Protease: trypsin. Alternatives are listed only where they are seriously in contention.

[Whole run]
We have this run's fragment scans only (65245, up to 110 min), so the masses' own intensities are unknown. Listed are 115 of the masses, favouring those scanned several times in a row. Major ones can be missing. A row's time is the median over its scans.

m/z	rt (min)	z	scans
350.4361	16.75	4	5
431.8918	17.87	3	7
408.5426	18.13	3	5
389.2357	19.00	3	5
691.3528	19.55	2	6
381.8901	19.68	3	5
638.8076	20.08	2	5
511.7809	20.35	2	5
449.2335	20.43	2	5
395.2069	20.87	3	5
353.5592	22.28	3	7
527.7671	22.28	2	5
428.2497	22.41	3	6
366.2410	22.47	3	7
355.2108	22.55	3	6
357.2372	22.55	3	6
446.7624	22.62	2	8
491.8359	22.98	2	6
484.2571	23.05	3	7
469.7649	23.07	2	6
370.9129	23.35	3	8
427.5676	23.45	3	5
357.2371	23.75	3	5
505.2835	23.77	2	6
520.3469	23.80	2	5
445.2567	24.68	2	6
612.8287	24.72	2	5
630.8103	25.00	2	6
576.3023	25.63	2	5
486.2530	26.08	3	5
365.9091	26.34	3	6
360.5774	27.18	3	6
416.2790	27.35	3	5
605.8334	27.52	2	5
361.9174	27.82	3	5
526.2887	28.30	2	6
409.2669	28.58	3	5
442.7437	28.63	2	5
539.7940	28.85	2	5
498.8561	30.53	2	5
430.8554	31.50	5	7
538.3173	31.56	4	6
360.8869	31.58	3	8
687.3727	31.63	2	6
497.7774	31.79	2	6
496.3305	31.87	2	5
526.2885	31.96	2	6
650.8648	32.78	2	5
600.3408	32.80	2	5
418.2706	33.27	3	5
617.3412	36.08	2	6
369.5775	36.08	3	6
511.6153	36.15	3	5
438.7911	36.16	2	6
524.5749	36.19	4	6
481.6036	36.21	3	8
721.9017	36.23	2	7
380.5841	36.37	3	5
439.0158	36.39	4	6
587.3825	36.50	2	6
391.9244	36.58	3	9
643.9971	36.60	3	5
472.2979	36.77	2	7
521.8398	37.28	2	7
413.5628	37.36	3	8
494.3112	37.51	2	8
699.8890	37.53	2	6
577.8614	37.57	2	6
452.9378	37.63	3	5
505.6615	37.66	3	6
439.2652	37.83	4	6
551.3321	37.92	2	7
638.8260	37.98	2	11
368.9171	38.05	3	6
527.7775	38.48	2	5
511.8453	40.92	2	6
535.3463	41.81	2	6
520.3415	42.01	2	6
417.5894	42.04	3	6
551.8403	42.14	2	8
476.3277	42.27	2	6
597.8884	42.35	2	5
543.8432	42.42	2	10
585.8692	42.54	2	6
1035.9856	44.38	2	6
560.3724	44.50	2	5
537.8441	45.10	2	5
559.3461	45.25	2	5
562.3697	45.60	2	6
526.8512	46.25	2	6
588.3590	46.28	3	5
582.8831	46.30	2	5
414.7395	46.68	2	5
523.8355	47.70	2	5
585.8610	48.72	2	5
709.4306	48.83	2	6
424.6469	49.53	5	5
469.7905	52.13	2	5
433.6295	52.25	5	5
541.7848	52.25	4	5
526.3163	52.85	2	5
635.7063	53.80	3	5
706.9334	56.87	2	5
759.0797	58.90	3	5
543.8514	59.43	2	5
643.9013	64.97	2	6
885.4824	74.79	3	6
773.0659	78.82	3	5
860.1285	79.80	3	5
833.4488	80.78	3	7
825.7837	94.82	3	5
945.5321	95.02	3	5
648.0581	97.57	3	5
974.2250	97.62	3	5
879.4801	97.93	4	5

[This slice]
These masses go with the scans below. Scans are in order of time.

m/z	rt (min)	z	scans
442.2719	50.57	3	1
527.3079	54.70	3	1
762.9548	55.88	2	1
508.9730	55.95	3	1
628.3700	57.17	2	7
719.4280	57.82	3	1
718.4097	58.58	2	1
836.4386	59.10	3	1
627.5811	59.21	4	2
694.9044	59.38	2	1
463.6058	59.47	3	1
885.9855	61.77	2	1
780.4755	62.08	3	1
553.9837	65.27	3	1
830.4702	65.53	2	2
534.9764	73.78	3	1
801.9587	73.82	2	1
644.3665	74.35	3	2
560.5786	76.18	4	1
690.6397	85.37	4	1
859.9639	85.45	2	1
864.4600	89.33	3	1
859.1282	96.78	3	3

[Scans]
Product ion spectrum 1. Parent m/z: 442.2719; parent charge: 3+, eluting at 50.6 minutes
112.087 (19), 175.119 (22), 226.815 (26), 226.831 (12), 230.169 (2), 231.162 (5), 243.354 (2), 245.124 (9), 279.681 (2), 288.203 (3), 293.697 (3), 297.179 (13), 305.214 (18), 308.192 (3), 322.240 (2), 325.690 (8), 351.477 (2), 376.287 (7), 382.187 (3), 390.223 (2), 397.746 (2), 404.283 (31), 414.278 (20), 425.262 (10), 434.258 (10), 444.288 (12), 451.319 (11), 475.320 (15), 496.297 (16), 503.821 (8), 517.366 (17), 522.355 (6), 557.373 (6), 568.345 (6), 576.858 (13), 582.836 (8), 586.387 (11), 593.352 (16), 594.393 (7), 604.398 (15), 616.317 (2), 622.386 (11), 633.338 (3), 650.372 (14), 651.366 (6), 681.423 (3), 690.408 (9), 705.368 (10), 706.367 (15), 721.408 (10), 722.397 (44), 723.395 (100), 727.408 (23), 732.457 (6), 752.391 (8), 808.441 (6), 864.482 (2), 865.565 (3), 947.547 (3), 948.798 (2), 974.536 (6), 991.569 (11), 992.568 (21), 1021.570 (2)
Fragment assignments:
* 175.119 = y1+
* 288.203 = y2+
* 425.262 = y3+
* 496.297 = y4+
* 593.352 = y5+
* 297.179 = y5++
* 650.372 = y6+
* 325.690 = y6++
* 721.408 = y7+
* 808.441 = y8+
* 404.283 = b1+
* 517.366 = b2+
* 604.398 = b3+
* 732.457 = b5+
* 586.387 = b3-H2O+
* 376.287 = a1+
* 112.087 = imm(R-NH3)
* 305.214 = cleaved tag
Best hit: (+304.21)-VLSAGPAHLR
P(correct): 99%

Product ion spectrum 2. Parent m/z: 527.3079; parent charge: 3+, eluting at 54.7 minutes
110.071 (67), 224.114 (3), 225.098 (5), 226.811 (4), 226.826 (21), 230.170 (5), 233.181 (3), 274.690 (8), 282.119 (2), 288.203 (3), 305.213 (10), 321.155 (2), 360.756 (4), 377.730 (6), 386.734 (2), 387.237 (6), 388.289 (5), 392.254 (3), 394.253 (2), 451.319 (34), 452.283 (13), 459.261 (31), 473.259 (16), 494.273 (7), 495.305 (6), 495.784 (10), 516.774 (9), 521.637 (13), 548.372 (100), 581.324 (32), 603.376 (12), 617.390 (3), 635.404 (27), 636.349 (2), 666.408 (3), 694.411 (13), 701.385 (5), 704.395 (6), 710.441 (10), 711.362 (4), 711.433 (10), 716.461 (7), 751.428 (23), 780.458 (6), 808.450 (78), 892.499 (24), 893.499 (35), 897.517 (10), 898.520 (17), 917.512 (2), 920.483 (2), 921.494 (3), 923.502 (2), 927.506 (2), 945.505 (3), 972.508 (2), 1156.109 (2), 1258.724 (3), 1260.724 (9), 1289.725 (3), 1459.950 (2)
Fragment assignments:
* 451.319 = y1+
* 548.372 = y2+
* 274.690 = y2++
* 635.404 = y3+
* 386.734 = y4++
* 452.283 = b1+
* 581.324 = b2+
* 694.411 = b3+
* 751.428 = b4+
* 808.450 = b5+
* 945.505 = b6+
* 473.259 = b6++
* 516.774 = b7++
* 617.390 = y3-H2O+
* 377.730 = y4-H2O++
* 927.506 = b6-H2O+
* 666.408 = a3+
* 780.458 = a5+
* 917.512 = a6+
* 521.637 = precursor-NH3+++
* 225.098 = internal HS
* 282.119 = internal GHS
* 110.071 = imm(H)
* 305.213 = cleaved tag
Best hit: (+304.21)-FELGGHSPK(+304.21)
P(correct): 99%

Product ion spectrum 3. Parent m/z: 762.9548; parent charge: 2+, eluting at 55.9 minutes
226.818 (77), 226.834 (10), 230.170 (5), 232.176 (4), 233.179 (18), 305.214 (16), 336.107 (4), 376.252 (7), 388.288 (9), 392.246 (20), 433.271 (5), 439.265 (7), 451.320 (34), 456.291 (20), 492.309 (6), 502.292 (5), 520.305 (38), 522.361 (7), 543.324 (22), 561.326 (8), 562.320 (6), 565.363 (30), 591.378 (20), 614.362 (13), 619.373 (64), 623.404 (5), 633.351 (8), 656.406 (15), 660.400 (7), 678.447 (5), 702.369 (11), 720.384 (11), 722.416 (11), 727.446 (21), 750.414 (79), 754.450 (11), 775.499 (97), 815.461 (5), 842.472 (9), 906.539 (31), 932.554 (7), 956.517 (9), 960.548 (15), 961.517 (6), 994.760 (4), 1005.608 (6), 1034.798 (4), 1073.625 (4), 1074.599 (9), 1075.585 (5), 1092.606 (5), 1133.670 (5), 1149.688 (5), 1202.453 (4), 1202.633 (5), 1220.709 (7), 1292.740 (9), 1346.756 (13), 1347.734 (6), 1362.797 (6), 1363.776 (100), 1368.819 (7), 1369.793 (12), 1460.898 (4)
Fragment assignments:
* 451.320 = y1+
* 565.363 = y2+
* 678.447 = y3+
* 775.499 = y4+
* 906.539 = y5+
* 1005.608 = y6+
* 1133.670 = y7+
* 392.246 = b1+
* 520.305 = b2+
* 619.373 = b3+
* 750.414 = b4+
* 960.548 = b6+
* 1074.599 = b7+
* 502.292 = b2-H2O+
* 492.309 = a2+
* 591.378 = a3+
* 722.416 = a4+
* 932.554 = a6+
* 754.450 = precursor-NH3++
* 305.214 = cleaved tag
Best hit: (+304.21)-SQVMPINK(+304.21)
P(correct): 99%

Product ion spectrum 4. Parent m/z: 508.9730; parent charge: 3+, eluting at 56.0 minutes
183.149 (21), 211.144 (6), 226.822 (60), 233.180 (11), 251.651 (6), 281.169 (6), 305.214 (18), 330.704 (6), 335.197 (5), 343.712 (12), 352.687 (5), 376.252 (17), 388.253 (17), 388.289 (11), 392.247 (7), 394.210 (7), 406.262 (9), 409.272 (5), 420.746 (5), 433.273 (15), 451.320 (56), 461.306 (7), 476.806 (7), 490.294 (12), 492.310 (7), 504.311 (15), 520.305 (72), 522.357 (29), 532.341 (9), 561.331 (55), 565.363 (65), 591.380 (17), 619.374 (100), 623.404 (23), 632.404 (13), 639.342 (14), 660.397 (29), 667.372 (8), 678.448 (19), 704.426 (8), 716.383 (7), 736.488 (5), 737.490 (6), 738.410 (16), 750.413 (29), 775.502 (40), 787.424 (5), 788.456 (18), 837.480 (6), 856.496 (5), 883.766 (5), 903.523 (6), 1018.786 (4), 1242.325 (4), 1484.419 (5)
Same neutral mass as scan 3, in a different charge state and at about the same time. Shared peaks include that scan's b1+, b2+, b3+, b4+, y1+, y2+, y3+ and y4+.
Fragment assignments:
* 451.320 = y1+
* 565.363 = y2+
* 678.448 = y3+
* 775.502 = y4+
* 388.253 = y4++
* 392.247 = b1+
* 520.305 = b2+
* 619.374 = b3+
* 750.413 = b4+
* 492.310 = a2+
* 591.380 = a3+
* 183.149 = internal PI-CO
* 211.144 = internal PI
* 305.214 = cleaved tag
Best hit: (+304.21)-SQVMPINK(+304.21)
P(correct): 99%
Apparently also in the isolation window: (+304.21)-AQGVQLTAK(+304.21)/3 at m/z 508.65, with b2+ 504.311, y2+ 522.357, b3+ 561.331, y3+ 623.404, b4+ 660.397, y4+ 736.488, b5+ 788.456

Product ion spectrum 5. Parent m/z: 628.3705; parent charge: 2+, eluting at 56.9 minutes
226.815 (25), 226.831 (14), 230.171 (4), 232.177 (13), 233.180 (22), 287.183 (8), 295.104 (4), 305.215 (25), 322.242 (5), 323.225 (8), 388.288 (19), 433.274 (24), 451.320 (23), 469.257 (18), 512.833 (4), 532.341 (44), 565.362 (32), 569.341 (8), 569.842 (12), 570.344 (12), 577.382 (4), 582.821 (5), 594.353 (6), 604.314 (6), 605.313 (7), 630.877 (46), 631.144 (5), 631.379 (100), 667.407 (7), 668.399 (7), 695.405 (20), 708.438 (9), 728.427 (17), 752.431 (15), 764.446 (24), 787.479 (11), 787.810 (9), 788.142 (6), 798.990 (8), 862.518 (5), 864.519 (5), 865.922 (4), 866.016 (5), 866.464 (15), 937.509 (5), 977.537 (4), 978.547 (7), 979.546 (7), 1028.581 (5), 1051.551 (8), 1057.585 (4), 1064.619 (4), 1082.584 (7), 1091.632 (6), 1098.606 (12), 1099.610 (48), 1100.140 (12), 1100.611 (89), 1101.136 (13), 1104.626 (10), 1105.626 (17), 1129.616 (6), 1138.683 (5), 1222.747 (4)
Fragment assignments: no assignments
Best hit: not identified

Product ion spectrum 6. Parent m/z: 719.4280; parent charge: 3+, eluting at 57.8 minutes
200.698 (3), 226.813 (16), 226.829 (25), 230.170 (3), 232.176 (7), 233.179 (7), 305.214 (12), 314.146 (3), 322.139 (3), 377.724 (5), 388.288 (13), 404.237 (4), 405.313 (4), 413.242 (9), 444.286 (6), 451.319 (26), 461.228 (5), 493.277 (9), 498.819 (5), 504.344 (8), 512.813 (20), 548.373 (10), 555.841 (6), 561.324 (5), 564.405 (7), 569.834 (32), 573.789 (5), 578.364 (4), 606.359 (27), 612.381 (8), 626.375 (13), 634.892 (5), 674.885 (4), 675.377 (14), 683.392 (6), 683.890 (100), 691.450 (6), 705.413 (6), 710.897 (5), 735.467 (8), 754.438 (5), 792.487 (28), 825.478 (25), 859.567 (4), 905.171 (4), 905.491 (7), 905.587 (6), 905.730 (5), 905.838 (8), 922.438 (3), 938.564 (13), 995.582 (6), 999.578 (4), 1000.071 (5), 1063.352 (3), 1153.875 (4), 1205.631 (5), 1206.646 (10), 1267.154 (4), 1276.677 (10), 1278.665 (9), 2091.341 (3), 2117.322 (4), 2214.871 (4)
Fragment assignments:
* 451.319 = y1+
* 564.405 = y2+
* 735.467 = y4+
* 792.487 = y5+
* 504.344 = b2+
* 754.438 = b4+
* 377.724 = b4++
* 825.478 = b5+
* 413.242 = b5++
* 938.564 = b6+
* 995.582 = b7+
* 404.237 = b5-H2O++
* 405.313 = a1+
* 314.146 = internal GQQ
* 322.139 = internal ASY
* 305.214 = cleaved tag
Best hit: K(+304.21)ASYAIGQQIGGNLK(+304.21)
P(correct): 90%
Alternative assignments: (+304.21)-KASYAIGQQIGGNLK(+304.21) - 5%
The doubt is over which residue is modified.

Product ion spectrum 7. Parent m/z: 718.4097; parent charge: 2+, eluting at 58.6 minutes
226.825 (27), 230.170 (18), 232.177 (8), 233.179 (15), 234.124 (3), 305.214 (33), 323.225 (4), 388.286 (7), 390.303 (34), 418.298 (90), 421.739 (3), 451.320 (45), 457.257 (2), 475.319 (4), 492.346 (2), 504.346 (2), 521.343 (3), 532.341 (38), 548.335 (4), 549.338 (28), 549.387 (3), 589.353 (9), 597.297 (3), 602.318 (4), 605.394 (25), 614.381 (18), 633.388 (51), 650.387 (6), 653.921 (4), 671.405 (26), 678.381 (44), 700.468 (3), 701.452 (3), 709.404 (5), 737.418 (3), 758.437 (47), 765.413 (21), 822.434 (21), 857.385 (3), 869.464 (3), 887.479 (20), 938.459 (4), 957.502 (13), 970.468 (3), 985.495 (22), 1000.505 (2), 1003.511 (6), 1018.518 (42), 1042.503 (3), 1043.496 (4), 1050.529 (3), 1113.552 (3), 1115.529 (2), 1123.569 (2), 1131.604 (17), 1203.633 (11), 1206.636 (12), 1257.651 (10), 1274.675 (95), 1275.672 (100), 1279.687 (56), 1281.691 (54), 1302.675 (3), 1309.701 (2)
Fragment assignments:
* 451.320 = y1+
* 614.381 = y2+
* 671.405 = y3+
* 758.437 = y4+
* 887.479 = y5+
* 1018.518 = y6+
* 418.298 = b1+
* 549.338 = b2+
* 678.381 = b3+
* 765.413 = b4+
* 822.434 = b5+
* 985.495 = b6+
* 869.464 = y5-H2O+
* 1000.505 = y6-H2O+
* 390.303 = a1+
* 521.343 = a2+
* 650.387 = a3+
* 737.418 = a4+
* 957.502 = a6+
* 709.404 = precursor-H2O++
* 305.214 = cleaved tag
Best hit: (+304.21)-LMESGYK(+304.21)
P(correct): 99%

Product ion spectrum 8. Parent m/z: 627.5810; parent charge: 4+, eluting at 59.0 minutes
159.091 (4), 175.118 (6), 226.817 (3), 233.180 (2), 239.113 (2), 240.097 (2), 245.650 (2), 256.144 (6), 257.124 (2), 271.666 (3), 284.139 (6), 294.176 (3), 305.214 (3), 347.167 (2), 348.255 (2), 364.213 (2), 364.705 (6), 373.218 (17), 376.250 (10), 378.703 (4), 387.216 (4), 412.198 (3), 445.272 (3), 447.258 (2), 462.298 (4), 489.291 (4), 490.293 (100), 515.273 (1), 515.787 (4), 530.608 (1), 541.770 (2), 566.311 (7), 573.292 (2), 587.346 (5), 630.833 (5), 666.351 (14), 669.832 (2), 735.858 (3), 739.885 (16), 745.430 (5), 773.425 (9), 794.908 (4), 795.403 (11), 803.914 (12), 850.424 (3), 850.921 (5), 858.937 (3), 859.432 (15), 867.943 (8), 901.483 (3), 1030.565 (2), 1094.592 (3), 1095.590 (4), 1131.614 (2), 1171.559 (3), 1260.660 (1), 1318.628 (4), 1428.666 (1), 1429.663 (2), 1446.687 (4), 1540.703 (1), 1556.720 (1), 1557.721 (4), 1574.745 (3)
Fragment assignments:
* 175.118 = y1+
* 347.167 = y3+
* 447.258 = y5++
* 1030.565 = y6+
* 515.787 = y6++
* 1131.614 = y7+
* 566.311 = y7++
* 1260.660 = y8+
* 630.833 = y8++
* 666.351 = y9++
* 739.885 = y10++
* 803.914 = y11++
* 867.943 = y12++
* 376.250 = b1+
* 490.293 = b2+
* 587.346 = b3+
* 773.425 = b4+
* 901.483 = b5+
* 794.908 = y11-H2O++
* 795.403 = y11-NH3++
* 858.937 = y12-H2O++
* 859.432 = y12-NH3++
* 348.255 = a1+
* 462.298 = a2+
* 745.430 = a4+
* 239.113 = internal TH
* 256.144 = internal PW-CO
* 257.124 = internal QQ
* 284.139 = internal PW
* 412.198 = internal PWQ
* 159.091 = imm(W)
* 305.214 = cleaved tag
Best hit: (+304.21)-ANPWQQFAETHNK(+304.21)GDR
P(correct): 99%

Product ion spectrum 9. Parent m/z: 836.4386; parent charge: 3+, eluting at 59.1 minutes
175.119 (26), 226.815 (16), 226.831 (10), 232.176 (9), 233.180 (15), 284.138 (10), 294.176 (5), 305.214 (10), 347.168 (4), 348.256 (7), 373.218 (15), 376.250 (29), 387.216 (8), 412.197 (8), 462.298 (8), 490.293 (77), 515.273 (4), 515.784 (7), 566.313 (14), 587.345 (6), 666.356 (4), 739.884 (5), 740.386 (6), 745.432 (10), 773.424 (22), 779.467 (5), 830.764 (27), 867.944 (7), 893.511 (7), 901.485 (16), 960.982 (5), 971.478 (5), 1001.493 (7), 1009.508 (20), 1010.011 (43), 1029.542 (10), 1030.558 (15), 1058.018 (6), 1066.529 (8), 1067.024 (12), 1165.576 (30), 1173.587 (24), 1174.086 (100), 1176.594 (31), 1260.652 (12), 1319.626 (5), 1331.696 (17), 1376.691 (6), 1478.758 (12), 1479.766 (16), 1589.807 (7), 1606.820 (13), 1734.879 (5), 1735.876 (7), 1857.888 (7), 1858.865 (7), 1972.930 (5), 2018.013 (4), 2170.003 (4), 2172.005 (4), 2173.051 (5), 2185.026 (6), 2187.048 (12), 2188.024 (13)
Same neutral mass as scan 8, in a different charge state and at about the same time. The peaks in common include that scan's y1+, y3+, y6++, y7++, y8+, y9++, y10++ and y12++.
Fragment assignments:
* 175.119 = y1+
* 347.168 = y3+
* 779.467 = y4+
* 893.511 = y5+
* 515.784 = y6++
* 566.313 = y7++
* 1260.652 = y8+
* 1331.696 = y9+
* 666.356 = y9++
* 1478.758 = y10+
* 739.884 = y10++
* 1606.820 = y11+
* 1734.879 = y12+
* 867.944 = y12++
* 960.982 = y13++
* 2018.013 = y14+
* 1009.508 = y14++
* 1066.529 = y15++
* 376.250 = b1+
* 490.293 = b2+
* 587.345 = b3+
* 773.424 = b4+
* 901.485 = b5+
* 1029.542 = b6+
* 1376.691 = b9+
* 1589.807 = y11-NH3+
* 1058.018 = y15-NH3++
* 348.256 = a1+
* 462.298 = a2+
* 745.432 = a4+
* 830.764 = precursor-NH3+++
* 284.138 = internal PW
* 412.197 = internal PWQ
* 305.214 = cleaved tag
* 740.386 = y10++ isotope
* 1010.011 = y14++ isotope
* 1067.024 = y15++ isotope
* 1479.766 = y10+ isotope
* 1735.876 = y12+ isotope
Best hit: (+304.21)-ANPWQQFAETHNK(+304.21)GDR
P(correct): 99%

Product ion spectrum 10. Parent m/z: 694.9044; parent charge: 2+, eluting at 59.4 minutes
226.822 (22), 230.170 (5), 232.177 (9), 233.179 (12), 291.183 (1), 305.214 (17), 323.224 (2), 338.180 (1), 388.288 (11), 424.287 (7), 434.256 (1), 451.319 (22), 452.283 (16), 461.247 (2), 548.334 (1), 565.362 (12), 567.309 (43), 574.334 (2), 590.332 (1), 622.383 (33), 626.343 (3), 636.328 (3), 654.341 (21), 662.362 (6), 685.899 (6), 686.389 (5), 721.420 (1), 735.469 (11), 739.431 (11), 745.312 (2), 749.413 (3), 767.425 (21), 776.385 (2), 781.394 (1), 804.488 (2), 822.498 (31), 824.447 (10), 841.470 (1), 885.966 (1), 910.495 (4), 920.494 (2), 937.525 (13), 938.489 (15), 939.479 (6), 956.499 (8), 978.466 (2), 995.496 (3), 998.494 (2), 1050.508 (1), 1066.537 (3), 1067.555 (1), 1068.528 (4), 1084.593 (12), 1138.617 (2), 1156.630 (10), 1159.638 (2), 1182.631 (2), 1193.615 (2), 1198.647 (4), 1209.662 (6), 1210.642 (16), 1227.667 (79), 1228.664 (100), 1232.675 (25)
Fragment assignments:
* 451.319 = y1+
* 565.362 = y2+
* 622.383 = y3+
* 735.469 = y4+
* 822.498 = y5+
* 937.525 = y6+
* 452.283 = b1+
* 567.309 = b2+
* 654.341 = b3+
* 767.425 = b4+
* 824.447 = b5+
* 938.489 = b6+
* 548.334 = y2-NH3+
* 804.488 = y5-H2O+
* 636.328 = b3-H2O+
* 749.413 = b4-H2O+
* 424.287 = a1+
* 626.343 = a3+
* 739.431 = a4+
* 910.495 = a6+
* 685.899 = precursor-H2O++
* 686.389 = precursor-NH3++
* 305.214 = cleaved tag
Best hit: (+304.21)-FDSLGNK(+304.21)
P(correct): 99%

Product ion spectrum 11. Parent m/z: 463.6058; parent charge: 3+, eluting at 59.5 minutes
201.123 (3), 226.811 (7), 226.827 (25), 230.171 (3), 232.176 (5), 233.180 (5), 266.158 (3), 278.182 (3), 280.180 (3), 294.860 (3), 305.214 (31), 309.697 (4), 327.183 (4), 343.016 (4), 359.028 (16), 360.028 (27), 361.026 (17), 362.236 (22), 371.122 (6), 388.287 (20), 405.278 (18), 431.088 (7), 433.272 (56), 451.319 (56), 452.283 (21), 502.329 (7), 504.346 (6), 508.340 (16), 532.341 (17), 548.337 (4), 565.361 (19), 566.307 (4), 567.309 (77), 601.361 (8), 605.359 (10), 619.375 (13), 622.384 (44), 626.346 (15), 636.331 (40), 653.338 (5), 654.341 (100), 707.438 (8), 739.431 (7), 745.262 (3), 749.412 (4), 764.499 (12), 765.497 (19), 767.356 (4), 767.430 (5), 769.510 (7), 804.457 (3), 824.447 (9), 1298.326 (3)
Same neutral mass as scan 10, in a different charge state and at about the same time. Recurring here: scan 10's b1+, b2+, b3+, b4+, b5+, y1+, y2+ and y3+.
Fragment assignments:
* 451.319 = y1+
* 565.361 = y2+
* 622.384 = y3+
* 452.283 = b1+
* 567.309 = b2+
* 654.341 = b3+
* 767.430 = b4+
* 824.447 = b5+
* 548.337 = y2-NH3+
* 605.359 = y3-NH3+
* 636.331 = b3-H2O+
* 749.412 = b4-H2O+
* 626.346 = a3+
* 739.431 = a4+
* 201.123 = internal SL
* 305.214 = cleaved tag
Best hit: (+304.21)-FDSLGNK(+304.21)
P(correct): 99%

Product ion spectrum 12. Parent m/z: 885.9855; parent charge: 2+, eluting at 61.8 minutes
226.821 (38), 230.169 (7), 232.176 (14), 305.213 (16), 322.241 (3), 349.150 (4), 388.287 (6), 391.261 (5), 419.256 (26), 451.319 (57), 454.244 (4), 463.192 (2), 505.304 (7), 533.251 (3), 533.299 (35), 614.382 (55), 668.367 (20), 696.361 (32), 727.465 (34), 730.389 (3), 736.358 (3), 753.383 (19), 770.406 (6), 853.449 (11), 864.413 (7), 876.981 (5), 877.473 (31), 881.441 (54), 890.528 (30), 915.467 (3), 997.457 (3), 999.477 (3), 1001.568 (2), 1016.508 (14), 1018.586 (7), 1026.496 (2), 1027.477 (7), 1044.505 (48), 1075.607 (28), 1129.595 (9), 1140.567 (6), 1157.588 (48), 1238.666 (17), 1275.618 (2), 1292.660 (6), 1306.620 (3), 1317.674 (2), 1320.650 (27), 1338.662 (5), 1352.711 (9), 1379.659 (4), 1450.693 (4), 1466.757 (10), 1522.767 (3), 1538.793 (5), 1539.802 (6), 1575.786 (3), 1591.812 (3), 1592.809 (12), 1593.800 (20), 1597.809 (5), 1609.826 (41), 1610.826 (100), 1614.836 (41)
Fragment assignments:
* 451.319 = y1+
* 614.382 = y2+
* 727.465 = y3+
* 890.528 = y4+
* 1018.586 = y5+
* 1075.607 = y6+
* 1238.666 = y7+
* 1352.711 = y8+
* 419.256 = b1+
* 533.299 = b2+
* 696.361 = b3+
* 753.383 = b4+
* 881.441 = b5+
* 1044.505 = b6+
* 1157.588 = b7+
* 1320.650 = b8+
* 1001.568 = y5-NH3+
* 736.358 = b4-NH3+
* 864.413 = b5-NH3+
* 1026.496 = b6-H2O+
* 1027.477 = b6-NH3+
* 1140.567 = b7-NH3+
* 391.261 = a1+
* 505.304 = a2+
* 668.367 = a3+
* 853.449 = a5+
* 1016.508 = a6+
* 1129.595 = a7+
* 1292.660 = a8+
* 876.981 = precursor-H2O++
* 877.473 = precursor-NH3++
* 349.150 = internal YGQ
* 463.192 = internal NYGQ
* 305.213 = cleaved tag
Best hit: (+304.21)-NNYGQYLYK(+304.21)
P(correct): 99%

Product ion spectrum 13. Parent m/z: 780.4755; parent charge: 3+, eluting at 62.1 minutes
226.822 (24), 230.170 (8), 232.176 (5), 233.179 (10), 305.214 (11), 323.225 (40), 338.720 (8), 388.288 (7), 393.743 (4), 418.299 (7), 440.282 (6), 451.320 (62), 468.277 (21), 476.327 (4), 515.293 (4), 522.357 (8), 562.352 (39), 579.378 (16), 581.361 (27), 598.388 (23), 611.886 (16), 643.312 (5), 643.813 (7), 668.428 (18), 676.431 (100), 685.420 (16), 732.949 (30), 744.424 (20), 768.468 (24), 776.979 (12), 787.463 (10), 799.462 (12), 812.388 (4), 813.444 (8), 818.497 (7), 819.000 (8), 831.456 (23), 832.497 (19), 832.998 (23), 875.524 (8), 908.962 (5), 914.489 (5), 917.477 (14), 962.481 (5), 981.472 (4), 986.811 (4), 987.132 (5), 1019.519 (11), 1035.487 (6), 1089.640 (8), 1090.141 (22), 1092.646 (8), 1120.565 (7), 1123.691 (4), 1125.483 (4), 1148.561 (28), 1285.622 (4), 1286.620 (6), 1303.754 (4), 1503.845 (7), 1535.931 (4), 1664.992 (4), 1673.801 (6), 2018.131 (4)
Fragment assignments:
* 451.320 = y1+
* 522.357 = y2+
* 579.378 = y3+
* 676.431 = y4+
* 338.720 = y4++
* 875.524 = y6+
* 418.299 = b1+
* 476.327 = b3++
* 1123.691 = b5+
* 562.352 = b5++
* 611.886 = b6++
* 668.428 = b7++
* 732.949 = b8++
* 1535.931 = b9+
* 768.468 = b9++
* 832.497 = b10++
* 787.463 = y5-NH3+
* 305.214 = cleaved tag
* 832.998 = b10++ isotope
Best hit: (+304.21)-LTK(+304.21)GDVLEAQPGAK(+304.21)
P(correct): 90%

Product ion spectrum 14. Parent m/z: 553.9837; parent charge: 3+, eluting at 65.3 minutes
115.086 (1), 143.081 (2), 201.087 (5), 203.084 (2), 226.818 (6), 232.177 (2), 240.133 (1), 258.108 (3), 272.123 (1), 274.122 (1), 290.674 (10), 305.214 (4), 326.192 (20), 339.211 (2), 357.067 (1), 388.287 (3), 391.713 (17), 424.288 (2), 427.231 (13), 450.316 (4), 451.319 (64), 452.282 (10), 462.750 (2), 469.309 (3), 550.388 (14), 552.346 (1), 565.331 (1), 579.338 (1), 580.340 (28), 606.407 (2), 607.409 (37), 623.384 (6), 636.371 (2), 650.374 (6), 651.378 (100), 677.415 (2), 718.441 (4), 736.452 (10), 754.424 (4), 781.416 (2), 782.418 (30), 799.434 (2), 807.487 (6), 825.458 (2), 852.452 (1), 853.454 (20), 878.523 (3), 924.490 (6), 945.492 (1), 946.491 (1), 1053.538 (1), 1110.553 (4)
Fragment assignments:
* 451.319 = y1+
* 550.388 = y2+
* 607.409 = y3+
* 736.452 = y4+
* 807.487 = y5+
* 878.523 = y6+
* 452.282 = b1+
* 580.340 = b2+
* 651.378 = b3+
* 782.418 = b4+
* 853.454 = b5+
* 924.490 = b6+
* 1053.538 = b7+
* 1110.553 = b8+
* 718.441 = y4-H2O+
* 424.288 = a1+
* 552.346 = a2+
* 623.384 = a3+
* 754.424 = a4+
* 825.458 = a5+
* 115.086 = internal AA-CO
* 143.081 = internal AA
* 201.087 = internal AE
* 203.084 = internal AM
* 258.108 = internal AEG
* 272.123 = internal AAE
* 274.122 = internal AMA
* 305.214 = cleaved tag
Best hit: (+304.21)-FQAMAAEGVK(+304.21)
P(correct): 99%

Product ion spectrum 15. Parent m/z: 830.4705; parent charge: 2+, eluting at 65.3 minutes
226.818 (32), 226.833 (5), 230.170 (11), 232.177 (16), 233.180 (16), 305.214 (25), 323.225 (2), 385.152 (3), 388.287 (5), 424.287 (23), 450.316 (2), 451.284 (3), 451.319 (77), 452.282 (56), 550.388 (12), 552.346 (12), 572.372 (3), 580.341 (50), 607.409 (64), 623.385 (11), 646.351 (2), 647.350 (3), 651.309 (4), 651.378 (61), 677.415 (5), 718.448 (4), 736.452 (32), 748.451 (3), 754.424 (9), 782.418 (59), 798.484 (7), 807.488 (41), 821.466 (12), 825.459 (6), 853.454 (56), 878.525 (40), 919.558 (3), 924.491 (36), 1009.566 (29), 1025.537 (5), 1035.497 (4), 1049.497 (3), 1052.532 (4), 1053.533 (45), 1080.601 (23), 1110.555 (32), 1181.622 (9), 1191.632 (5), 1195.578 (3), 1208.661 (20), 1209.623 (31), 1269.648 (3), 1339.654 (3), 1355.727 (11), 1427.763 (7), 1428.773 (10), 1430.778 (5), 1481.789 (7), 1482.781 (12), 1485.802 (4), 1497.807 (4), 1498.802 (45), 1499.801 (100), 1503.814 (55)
Same neutral mass as scan 14, at another charge and at about the same time. Recurring here: scan 14's b7+, b8+, y1+, y2+, y3+, y4+, y5+ and y6+.
Fragment assignments:
* 451.319 = y1+
* 550.388 = y2+
* 607.409 = y3+
* 736.452 = y4+
* 807.488 = y5+
* 878.525 = y6+
* 1009.566 = y7+
* 1080.601 = y8+
* 1208.661 = y9+
* 452.282 = b1+
* 580.341 = b2+
* 651.378 = b3+
* 782.418 = b4+
* 853.454 = b5+
* 924.491 = b6+
* 1053.533 = b7+
* 1110.555 = b8+
* 1209.623 = b9+
* 424.287 = a1+
* 552.346 = a2+
* 623.385 = a3+
* 754.424 = a4+
* 825.459 = a5+
* 1025.537 = a7+
* 1181.622 = a9+
* 821.466 = precursor-H2O++
* 305.214 = cleaved tag
Best hit: (+304.21)-FQAMAAEGVK(+304.21)
P(correct): 99%

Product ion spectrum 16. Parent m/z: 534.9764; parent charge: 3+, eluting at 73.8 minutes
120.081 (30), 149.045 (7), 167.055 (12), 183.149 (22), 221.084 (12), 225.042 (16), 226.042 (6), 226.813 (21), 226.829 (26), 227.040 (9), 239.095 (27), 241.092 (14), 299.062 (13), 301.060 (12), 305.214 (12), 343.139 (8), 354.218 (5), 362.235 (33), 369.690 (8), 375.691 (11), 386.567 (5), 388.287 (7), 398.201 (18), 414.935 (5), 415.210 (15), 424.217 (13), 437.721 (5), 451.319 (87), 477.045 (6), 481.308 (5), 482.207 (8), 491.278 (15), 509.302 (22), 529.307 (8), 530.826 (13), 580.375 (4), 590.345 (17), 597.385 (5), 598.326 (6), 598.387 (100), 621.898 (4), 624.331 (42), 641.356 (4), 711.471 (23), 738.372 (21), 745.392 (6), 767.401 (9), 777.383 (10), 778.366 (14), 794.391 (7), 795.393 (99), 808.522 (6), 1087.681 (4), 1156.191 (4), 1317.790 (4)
Fragment assignments:
* 451.319 = y1+
* 598.387 = y2+
* 711.471 = y3+
* 808.522 = y4+
* 362.235 = b1+
* 509.302 = b2+
* 624.331 = b3+
* 738.372 = b4+
* 795.393 = b5+
* 580.375 = y2-H2O+
* 777.383 = b5-H2O+
* 778.366 = b5-NH3+
* 481.308 = a2+
* 767.401 = a5+
* 120.081 = imm(F)
* 305.214 = cleaved tag
Best hit: (+304.21)-GFDNGPLFK(+304.21)
P(correct): 99%

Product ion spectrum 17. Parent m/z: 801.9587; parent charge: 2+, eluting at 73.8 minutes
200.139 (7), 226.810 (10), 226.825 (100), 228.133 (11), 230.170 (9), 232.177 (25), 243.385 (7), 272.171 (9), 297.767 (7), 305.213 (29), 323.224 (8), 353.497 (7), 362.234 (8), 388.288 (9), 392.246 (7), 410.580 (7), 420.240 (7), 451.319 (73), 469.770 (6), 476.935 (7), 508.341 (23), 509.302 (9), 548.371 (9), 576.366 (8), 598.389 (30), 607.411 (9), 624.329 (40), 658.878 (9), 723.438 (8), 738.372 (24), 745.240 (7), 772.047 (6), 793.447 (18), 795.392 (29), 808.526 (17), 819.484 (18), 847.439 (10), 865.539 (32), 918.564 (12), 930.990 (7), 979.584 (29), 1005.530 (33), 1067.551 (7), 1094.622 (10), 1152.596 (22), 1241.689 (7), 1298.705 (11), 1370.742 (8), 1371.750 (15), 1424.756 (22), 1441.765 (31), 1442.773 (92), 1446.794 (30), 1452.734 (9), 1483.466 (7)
Same neutral mass as scan 16, at another charge and at about the same time. Recurring here: that scan's b1+, b2+, b3+, b4+, b5+, y1+, y2+ and y4+.
Fragment assignments:
* 451.319 = y1+
* 598.389 = y2+
* 808.526 = y4+
* 865.539 = y5+
* 979.584 = y6+
* 1094.622 = y7+
* 1241.689 = y8+
* 362.234 = b1+
* 509.302 = b2+
* 624.329 = b3+
* 738.372 = b4+
* 795.392 = b5+
* 1005.530 = b7+
* 1152.596 = b8+
* 793.447 = precursor-NH3++
* 305.213 = cleaved tag
Best hit: (+304.21)-GFDNGPLFK(+304.21)
P(correct): 99%

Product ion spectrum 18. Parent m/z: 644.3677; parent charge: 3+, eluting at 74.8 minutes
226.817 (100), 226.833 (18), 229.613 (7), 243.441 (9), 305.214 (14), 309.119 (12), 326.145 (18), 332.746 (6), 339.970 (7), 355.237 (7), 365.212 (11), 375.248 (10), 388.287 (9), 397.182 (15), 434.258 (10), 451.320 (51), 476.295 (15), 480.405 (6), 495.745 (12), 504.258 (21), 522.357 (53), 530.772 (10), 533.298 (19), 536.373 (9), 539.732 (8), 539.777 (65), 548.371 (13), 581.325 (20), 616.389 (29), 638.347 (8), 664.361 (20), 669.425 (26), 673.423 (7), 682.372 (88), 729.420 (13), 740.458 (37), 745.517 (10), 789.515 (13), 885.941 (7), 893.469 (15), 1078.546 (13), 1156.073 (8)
Fragment assignments:
* 451.320 = y1+
* 522.357 = y2+
* 669.425 = y3+
* 740.458 = y4+
* 434.258 = b1+
* 581.325 = b2+
* 682.372 = b3+
* 893.469 = b5+
* 1078.546 = b7+
* 664.361 = b3-H2O+
* 326.145 = internal PNN
* 397.182 = internal PNNA
* 305.214 = cleaved tag
Best hit: (+304.21)-EFTPNNAIAFAK(+304.21)
P(correct): 99%

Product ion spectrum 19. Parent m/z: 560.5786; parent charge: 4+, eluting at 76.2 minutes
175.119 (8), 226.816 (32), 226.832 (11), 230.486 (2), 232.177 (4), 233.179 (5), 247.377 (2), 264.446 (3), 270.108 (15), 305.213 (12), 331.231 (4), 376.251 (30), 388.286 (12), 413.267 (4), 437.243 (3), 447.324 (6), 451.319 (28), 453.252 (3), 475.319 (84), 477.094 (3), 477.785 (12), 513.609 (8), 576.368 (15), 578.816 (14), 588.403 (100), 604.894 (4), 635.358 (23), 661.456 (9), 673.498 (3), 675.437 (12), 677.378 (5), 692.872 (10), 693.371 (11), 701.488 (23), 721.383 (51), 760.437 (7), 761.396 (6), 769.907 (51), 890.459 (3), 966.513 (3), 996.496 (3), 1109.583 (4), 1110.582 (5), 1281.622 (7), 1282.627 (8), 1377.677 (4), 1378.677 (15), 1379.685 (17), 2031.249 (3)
Fragment assignments:
* 175.119 = y1+
* 413.267 = y4++
* 477.785 = y5++
* 578.816 = y7++
* 635.358 = y8++
* 692.872 = y9++
* 721.383 = y10++
* 769.907 = y11++
* 513.609 = y11+++
* 376.251 = b1+
* 475.319 = b2+
* 588.403 = b3+
* 701.488 = b4+
* 761.396 = y11-NH3++
* 447.324 = a2+
* 270.108 = internal PGD
* 677.378 = internal DEK(+304.21)
* 305.213 = cleaved tag
* 693.371 = y9++ isotope
Best hit: (+304.21)-AVLLPGDLSDEK(+304.21)FAR
P(correct): 99%

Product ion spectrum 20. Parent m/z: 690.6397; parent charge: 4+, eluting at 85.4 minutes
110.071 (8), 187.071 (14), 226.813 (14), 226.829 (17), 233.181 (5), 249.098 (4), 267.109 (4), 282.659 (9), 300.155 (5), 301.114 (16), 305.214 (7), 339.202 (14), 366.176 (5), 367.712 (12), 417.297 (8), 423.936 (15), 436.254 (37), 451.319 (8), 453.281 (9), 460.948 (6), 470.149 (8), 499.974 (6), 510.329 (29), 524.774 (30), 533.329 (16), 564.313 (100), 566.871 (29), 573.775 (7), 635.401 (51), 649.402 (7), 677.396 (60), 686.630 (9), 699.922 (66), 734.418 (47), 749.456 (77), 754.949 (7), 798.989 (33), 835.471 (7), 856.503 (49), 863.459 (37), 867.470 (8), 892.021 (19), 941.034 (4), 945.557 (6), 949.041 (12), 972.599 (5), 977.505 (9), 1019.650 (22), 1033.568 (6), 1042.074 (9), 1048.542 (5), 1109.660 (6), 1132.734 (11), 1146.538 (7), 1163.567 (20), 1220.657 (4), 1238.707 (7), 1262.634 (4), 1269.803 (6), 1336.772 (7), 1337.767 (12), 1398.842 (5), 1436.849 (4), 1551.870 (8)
Fragment assignments:
* 417.297 = y4++
* 1019.650 = y6+
* 510.329 = y6++
* 1132.734 = y7+
* 566.871 = y7++
* 1269.803 = y8+
* 635.401 = y8++
* 423.936 = y8+++
* 1398.842 = y9+
* 699.922 = y9++
* 749.456 = y10++
* 499.974 = y10+++
* 798.989 = y11++
* 856.503 = y12++
* 892.021 = y13++
* 949.041 = y14++
* 1042.074 = y16++
* 436.254 = b1+
* 564.313 = b2+
* 677.396 = b3+
* 734.418 = b4+
* 863.459 = b5+
* 977.505 = b6+
* 1048.542 = b7+
* 1163.567 = b8+
* 1262.634 = b9+
* 1033.568 = y16-NH3++
* 1146.538 = b8-NH3+
* 649.402 = a3+
* 835.471 = a5+
* 187.071 = internal GE
* 249.098 = internal EH-H2O
* 267.109 = internal EH
* 300.155 = internal LGE
* 301.114 = internal GEN
* 366.176 = internal VEH
* 110.071 = imm(H)
* 305.214 = cleaved tag
Best hit: (+304.21)-MQLGENADVVEHLGELLK(+304.21)R
P(correct): 99%

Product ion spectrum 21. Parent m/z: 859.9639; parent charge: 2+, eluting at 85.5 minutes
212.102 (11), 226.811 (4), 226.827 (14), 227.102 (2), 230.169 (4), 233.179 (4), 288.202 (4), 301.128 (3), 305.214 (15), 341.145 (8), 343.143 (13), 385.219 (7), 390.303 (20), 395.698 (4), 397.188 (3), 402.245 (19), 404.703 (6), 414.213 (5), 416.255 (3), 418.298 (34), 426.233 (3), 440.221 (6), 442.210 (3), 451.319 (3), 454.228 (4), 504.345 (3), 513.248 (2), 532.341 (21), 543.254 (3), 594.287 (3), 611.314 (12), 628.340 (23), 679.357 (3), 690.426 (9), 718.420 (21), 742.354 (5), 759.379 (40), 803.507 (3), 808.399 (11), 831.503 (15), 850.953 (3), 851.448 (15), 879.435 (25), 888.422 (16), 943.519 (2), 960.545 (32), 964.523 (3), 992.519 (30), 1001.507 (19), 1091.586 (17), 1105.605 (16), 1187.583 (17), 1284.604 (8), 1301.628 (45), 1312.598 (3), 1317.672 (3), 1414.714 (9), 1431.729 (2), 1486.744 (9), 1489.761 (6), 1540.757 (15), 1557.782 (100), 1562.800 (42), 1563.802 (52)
Fragment assignments:
* 288.202 = y2+
* 402.245 = y3+
* 628.340 = y5+
* 759.379 = y6+
* 888.422 = y7+
* 1001.507 = y8+
* 1187.583 = y9+
* 1301.628 = y10+
* 418.298 = b1+
* 532.341 = b2+
* 718.420 = b3+
* 831.503 = b4+
* 960.545 = b5+
* 1091.586 = b6+
* 1317.672 = b8+
* 1431.729 = b9+
* 385.219 = y3-NH3+
* 611.314 = y5-NH3+
* 742.354 = y6-NH3+
* 1284.604 = y10-NH3+
* 943.519 = b5-NH3+
* 390.303 = a1+
* 504.345 = a2+
* 690.426 = a3+
* 803.507 = a4+
* 850.953 = precursor-H2O++
* 851.448 = precursor-NH3++
* 227.102 = internal PE
* 301.128 = internal NW
* 341.145 = internal PEN
* 414.213 = internal NWL
* 454.228 = internal PENI
* 543.254 = internal NWLE
* 305.214 = cleaved tag
Best hit: (+304.21)-INWLEMPENIR
P(correct): 99%

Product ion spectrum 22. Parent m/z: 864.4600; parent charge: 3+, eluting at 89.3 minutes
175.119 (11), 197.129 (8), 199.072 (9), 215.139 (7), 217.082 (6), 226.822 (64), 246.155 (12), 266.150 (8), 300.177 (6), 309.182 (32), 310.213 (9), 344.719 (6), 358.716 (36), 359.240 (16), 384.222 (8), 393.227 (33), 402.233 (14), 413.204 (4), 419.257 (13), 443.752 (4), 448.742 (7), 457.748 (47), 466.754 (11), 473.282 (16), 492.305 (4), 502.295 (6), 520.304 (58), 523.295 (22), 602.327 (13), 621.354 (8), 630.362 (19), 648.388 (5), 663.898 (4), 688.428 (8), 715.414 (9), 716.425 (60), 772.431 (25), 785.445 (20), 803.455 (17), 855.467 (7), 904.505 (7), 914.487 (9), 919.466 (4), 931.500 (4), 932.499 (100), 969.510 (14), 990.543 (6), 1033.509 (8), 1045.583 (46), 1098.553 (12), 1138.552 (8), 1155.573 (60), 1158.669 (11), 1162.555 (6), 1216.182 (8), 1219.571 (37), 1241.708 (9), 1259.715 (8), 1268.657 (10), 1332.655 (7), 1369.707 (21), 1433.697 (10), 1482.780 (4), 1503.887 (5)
Fragment assignments:
* 175.119 = y1+
* 246.155 = y2+
* 359.240 = y3+
* 473.282 = y4+
* 602.327 = y5+
* 715.414 = y6+
* 772.431 = y7+
* 919.466 = y8+
* 1033.509 = y9+
* 1162.555 = y10+
* 1219.571 = y11+
* 1332.655 = y12+
* 1433.697 = y13+
* 419.257 = b1+
* 520.304 = b2+
* 716.425 = b4+
* 803.455 = b5+
* 932.499 = b6+
* 1045.583 = b7+
* 1158.669 = b8+
* 1259.715 = b9+
* 855.467 = y8-CH4SO+
* 969.510 = y9-CH4SO+
* 1098.553 = y10-CH4SO+
* 1155.573 = y11-CH4SO+
* 1268.657 = y12-CH4SO+
* 1369.707 = y13-CH4SO+
* 1482.780 = y14-CH4SO+
* 502.295 = b2-H2O+
* 785.445 = b5-H2O+
* 914.487 = b6-H2O+
* 1241.708 = b9-H2O+
* 492.305 = a2+
* 688.428 = a4+
* 904.505 = a6+
* 197.129 = internal PV
* 199.072 = internal SE-H2O
* 215.139 = internal IT
* 217.082 = internal SE
* 413.204 = internal PVSE
Best hit: (+304.21)-NTPVSELITLGENM(+15.99)GLENLAR
P(correct): 99%

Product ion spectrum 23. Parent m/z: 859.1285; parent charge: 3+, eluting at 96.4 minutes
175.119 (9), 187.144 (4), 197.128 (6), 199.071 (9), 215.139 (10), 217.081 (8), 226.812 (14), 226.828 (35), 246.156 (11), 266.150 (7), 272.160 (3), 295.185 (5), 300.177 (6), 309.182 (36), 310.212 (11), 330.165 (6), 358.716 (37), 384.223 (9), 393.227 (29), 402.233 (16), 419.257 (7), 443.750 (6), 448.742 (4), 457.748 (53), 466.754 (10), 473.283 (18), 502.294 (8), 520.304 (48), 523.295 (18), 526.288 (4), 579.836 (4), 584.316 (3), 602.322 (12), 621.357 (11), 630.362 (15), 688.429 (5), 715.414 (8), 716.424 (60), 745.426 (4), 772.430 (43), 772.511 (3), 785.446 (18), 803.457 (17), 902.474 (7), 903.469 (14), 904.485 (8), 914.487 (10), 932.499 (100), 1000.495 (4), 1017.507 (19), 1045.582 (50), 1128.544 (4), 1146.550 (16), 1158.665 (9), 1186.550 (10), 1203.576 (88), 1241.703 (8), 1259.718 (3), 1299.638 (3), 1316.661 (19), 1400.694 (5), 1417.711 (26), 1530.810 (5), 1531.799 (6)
Relative to scan 22, this peptide measures about 15.99 Da lighter. Recurring here: scan 22's b8+, b9+, y1+, y2+, y4+, y5+, y6+ and y7+. Shifted by that mass: that scan's y8+ to 903.469, y9+ to 1017.507, y10+ to 1146.550, y11+ to 1203.576, y12+ to 1316.661.
Fragment assignments:
* 175.119 = y1+
* 246.156 = y2+
* 473.283 = y4+
* 602.322 = y5+
* 715.414 = y6+
* 772.430 = y7+
* 903.469 = y8+
* 1017.507 = y9+
* 1146.550 = y10+
* 1203.576 = y11+
* 1316.661 = y12+
* 1417.711 = y13+
* 419.257 = b1+
* 520.304 = b2+
* 716.424 = b4+
* 803.457 = b5+
* 932.499 = b6+
* 1045.582 = b7+
* 1158.665 = b8+
* 1259.718 = b9+
* 584.316 = y5-H2O+
* 1000.495 = y9-NH3+
* 1128.544 = y10-H2O+
* 1186.550 = y11-NH3+
* 1299.638 = y12-NH3+
* 502.294 = b2-H2O+
* 785.446 = b5-H2O+
* 914.487 = b6-H2O+
* 1241.703 = b9-H2O+
* 688.429 = a4+
* 187.144 = internal IT-CO
* 197.128 = internal PV
* 199.071 = internal SE-H2O
* 215.139 = internal IT
* 217.081 = internal SE
* 272.160 = internal TLG
* 330.165 = internal SEL
* 526.288 = internal PVSEL
Best hit: (+304.21)-NTPVSELITLGENMGLENLAR
P(correct): 99%

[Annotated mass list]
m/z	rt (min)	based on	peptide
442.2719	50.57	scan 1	(+304.21)-VLSAGPAHLR
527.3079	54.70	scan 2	(+304.21)-FELGGHSPK(+304.21)
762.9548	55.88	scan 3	(+304.21)-SQVMPINK(+304.21)
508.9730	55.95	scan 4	(+304.21)-SQVMPINK(+304.21)
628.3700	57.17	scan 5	unknown
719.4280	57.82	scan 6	K(+304.21)ASYAIGQQIGGNLK(+304.21) (site uncertain)
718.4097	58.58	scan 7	(+304.21)-LMESGYK(+304.21)
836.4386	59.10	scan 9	(+304.21)-ANPWQQFAETHNK(+304.21)GDR
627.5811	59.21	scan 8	(+304.21)-ANPWQQFAETHNK(+304.21)GDR
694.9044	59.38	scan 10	(+304.21)-FDSLGNK(+304.21)
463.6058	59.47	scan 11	(+304.21)-FDSLGNK(+304.21)
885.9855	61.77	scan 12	(+304.21)-NNYGQYLYK(+304.21)
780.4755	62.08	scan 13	(+304.21)-LTK(+304.21)GDVLEAQPGAK(+304.21)
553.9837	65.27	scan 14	(+304.21)-FQAMAAEGVK(+304.21)
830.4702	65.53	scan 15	(+304.21)-FQAMAAEGVK(+304.21)
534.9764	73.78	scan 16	(+304.21)-GFDNGPLFK(+304.21)
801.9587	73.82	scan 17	(+304.21)-GFDNGPLFK(+304.21)
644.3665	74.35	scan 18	(+304.21)-EFTPNNAIAFAK(+304.21)
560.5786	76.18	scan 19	(+304.21)-AVLLPGDLSDEK(+304.21)FAR
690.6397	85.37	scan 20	(+304.21)-MQLGENADVVEHLGELLK(+304.21)R
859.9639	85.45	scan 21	(+304.21)-INWLEMPENIR
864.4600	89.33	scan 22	(+304.21)-NTPVSELITLGENM(+15.99)GLENLAR
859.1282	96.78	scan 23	(+304.21)-NTPVSELITLGENMGLENLAR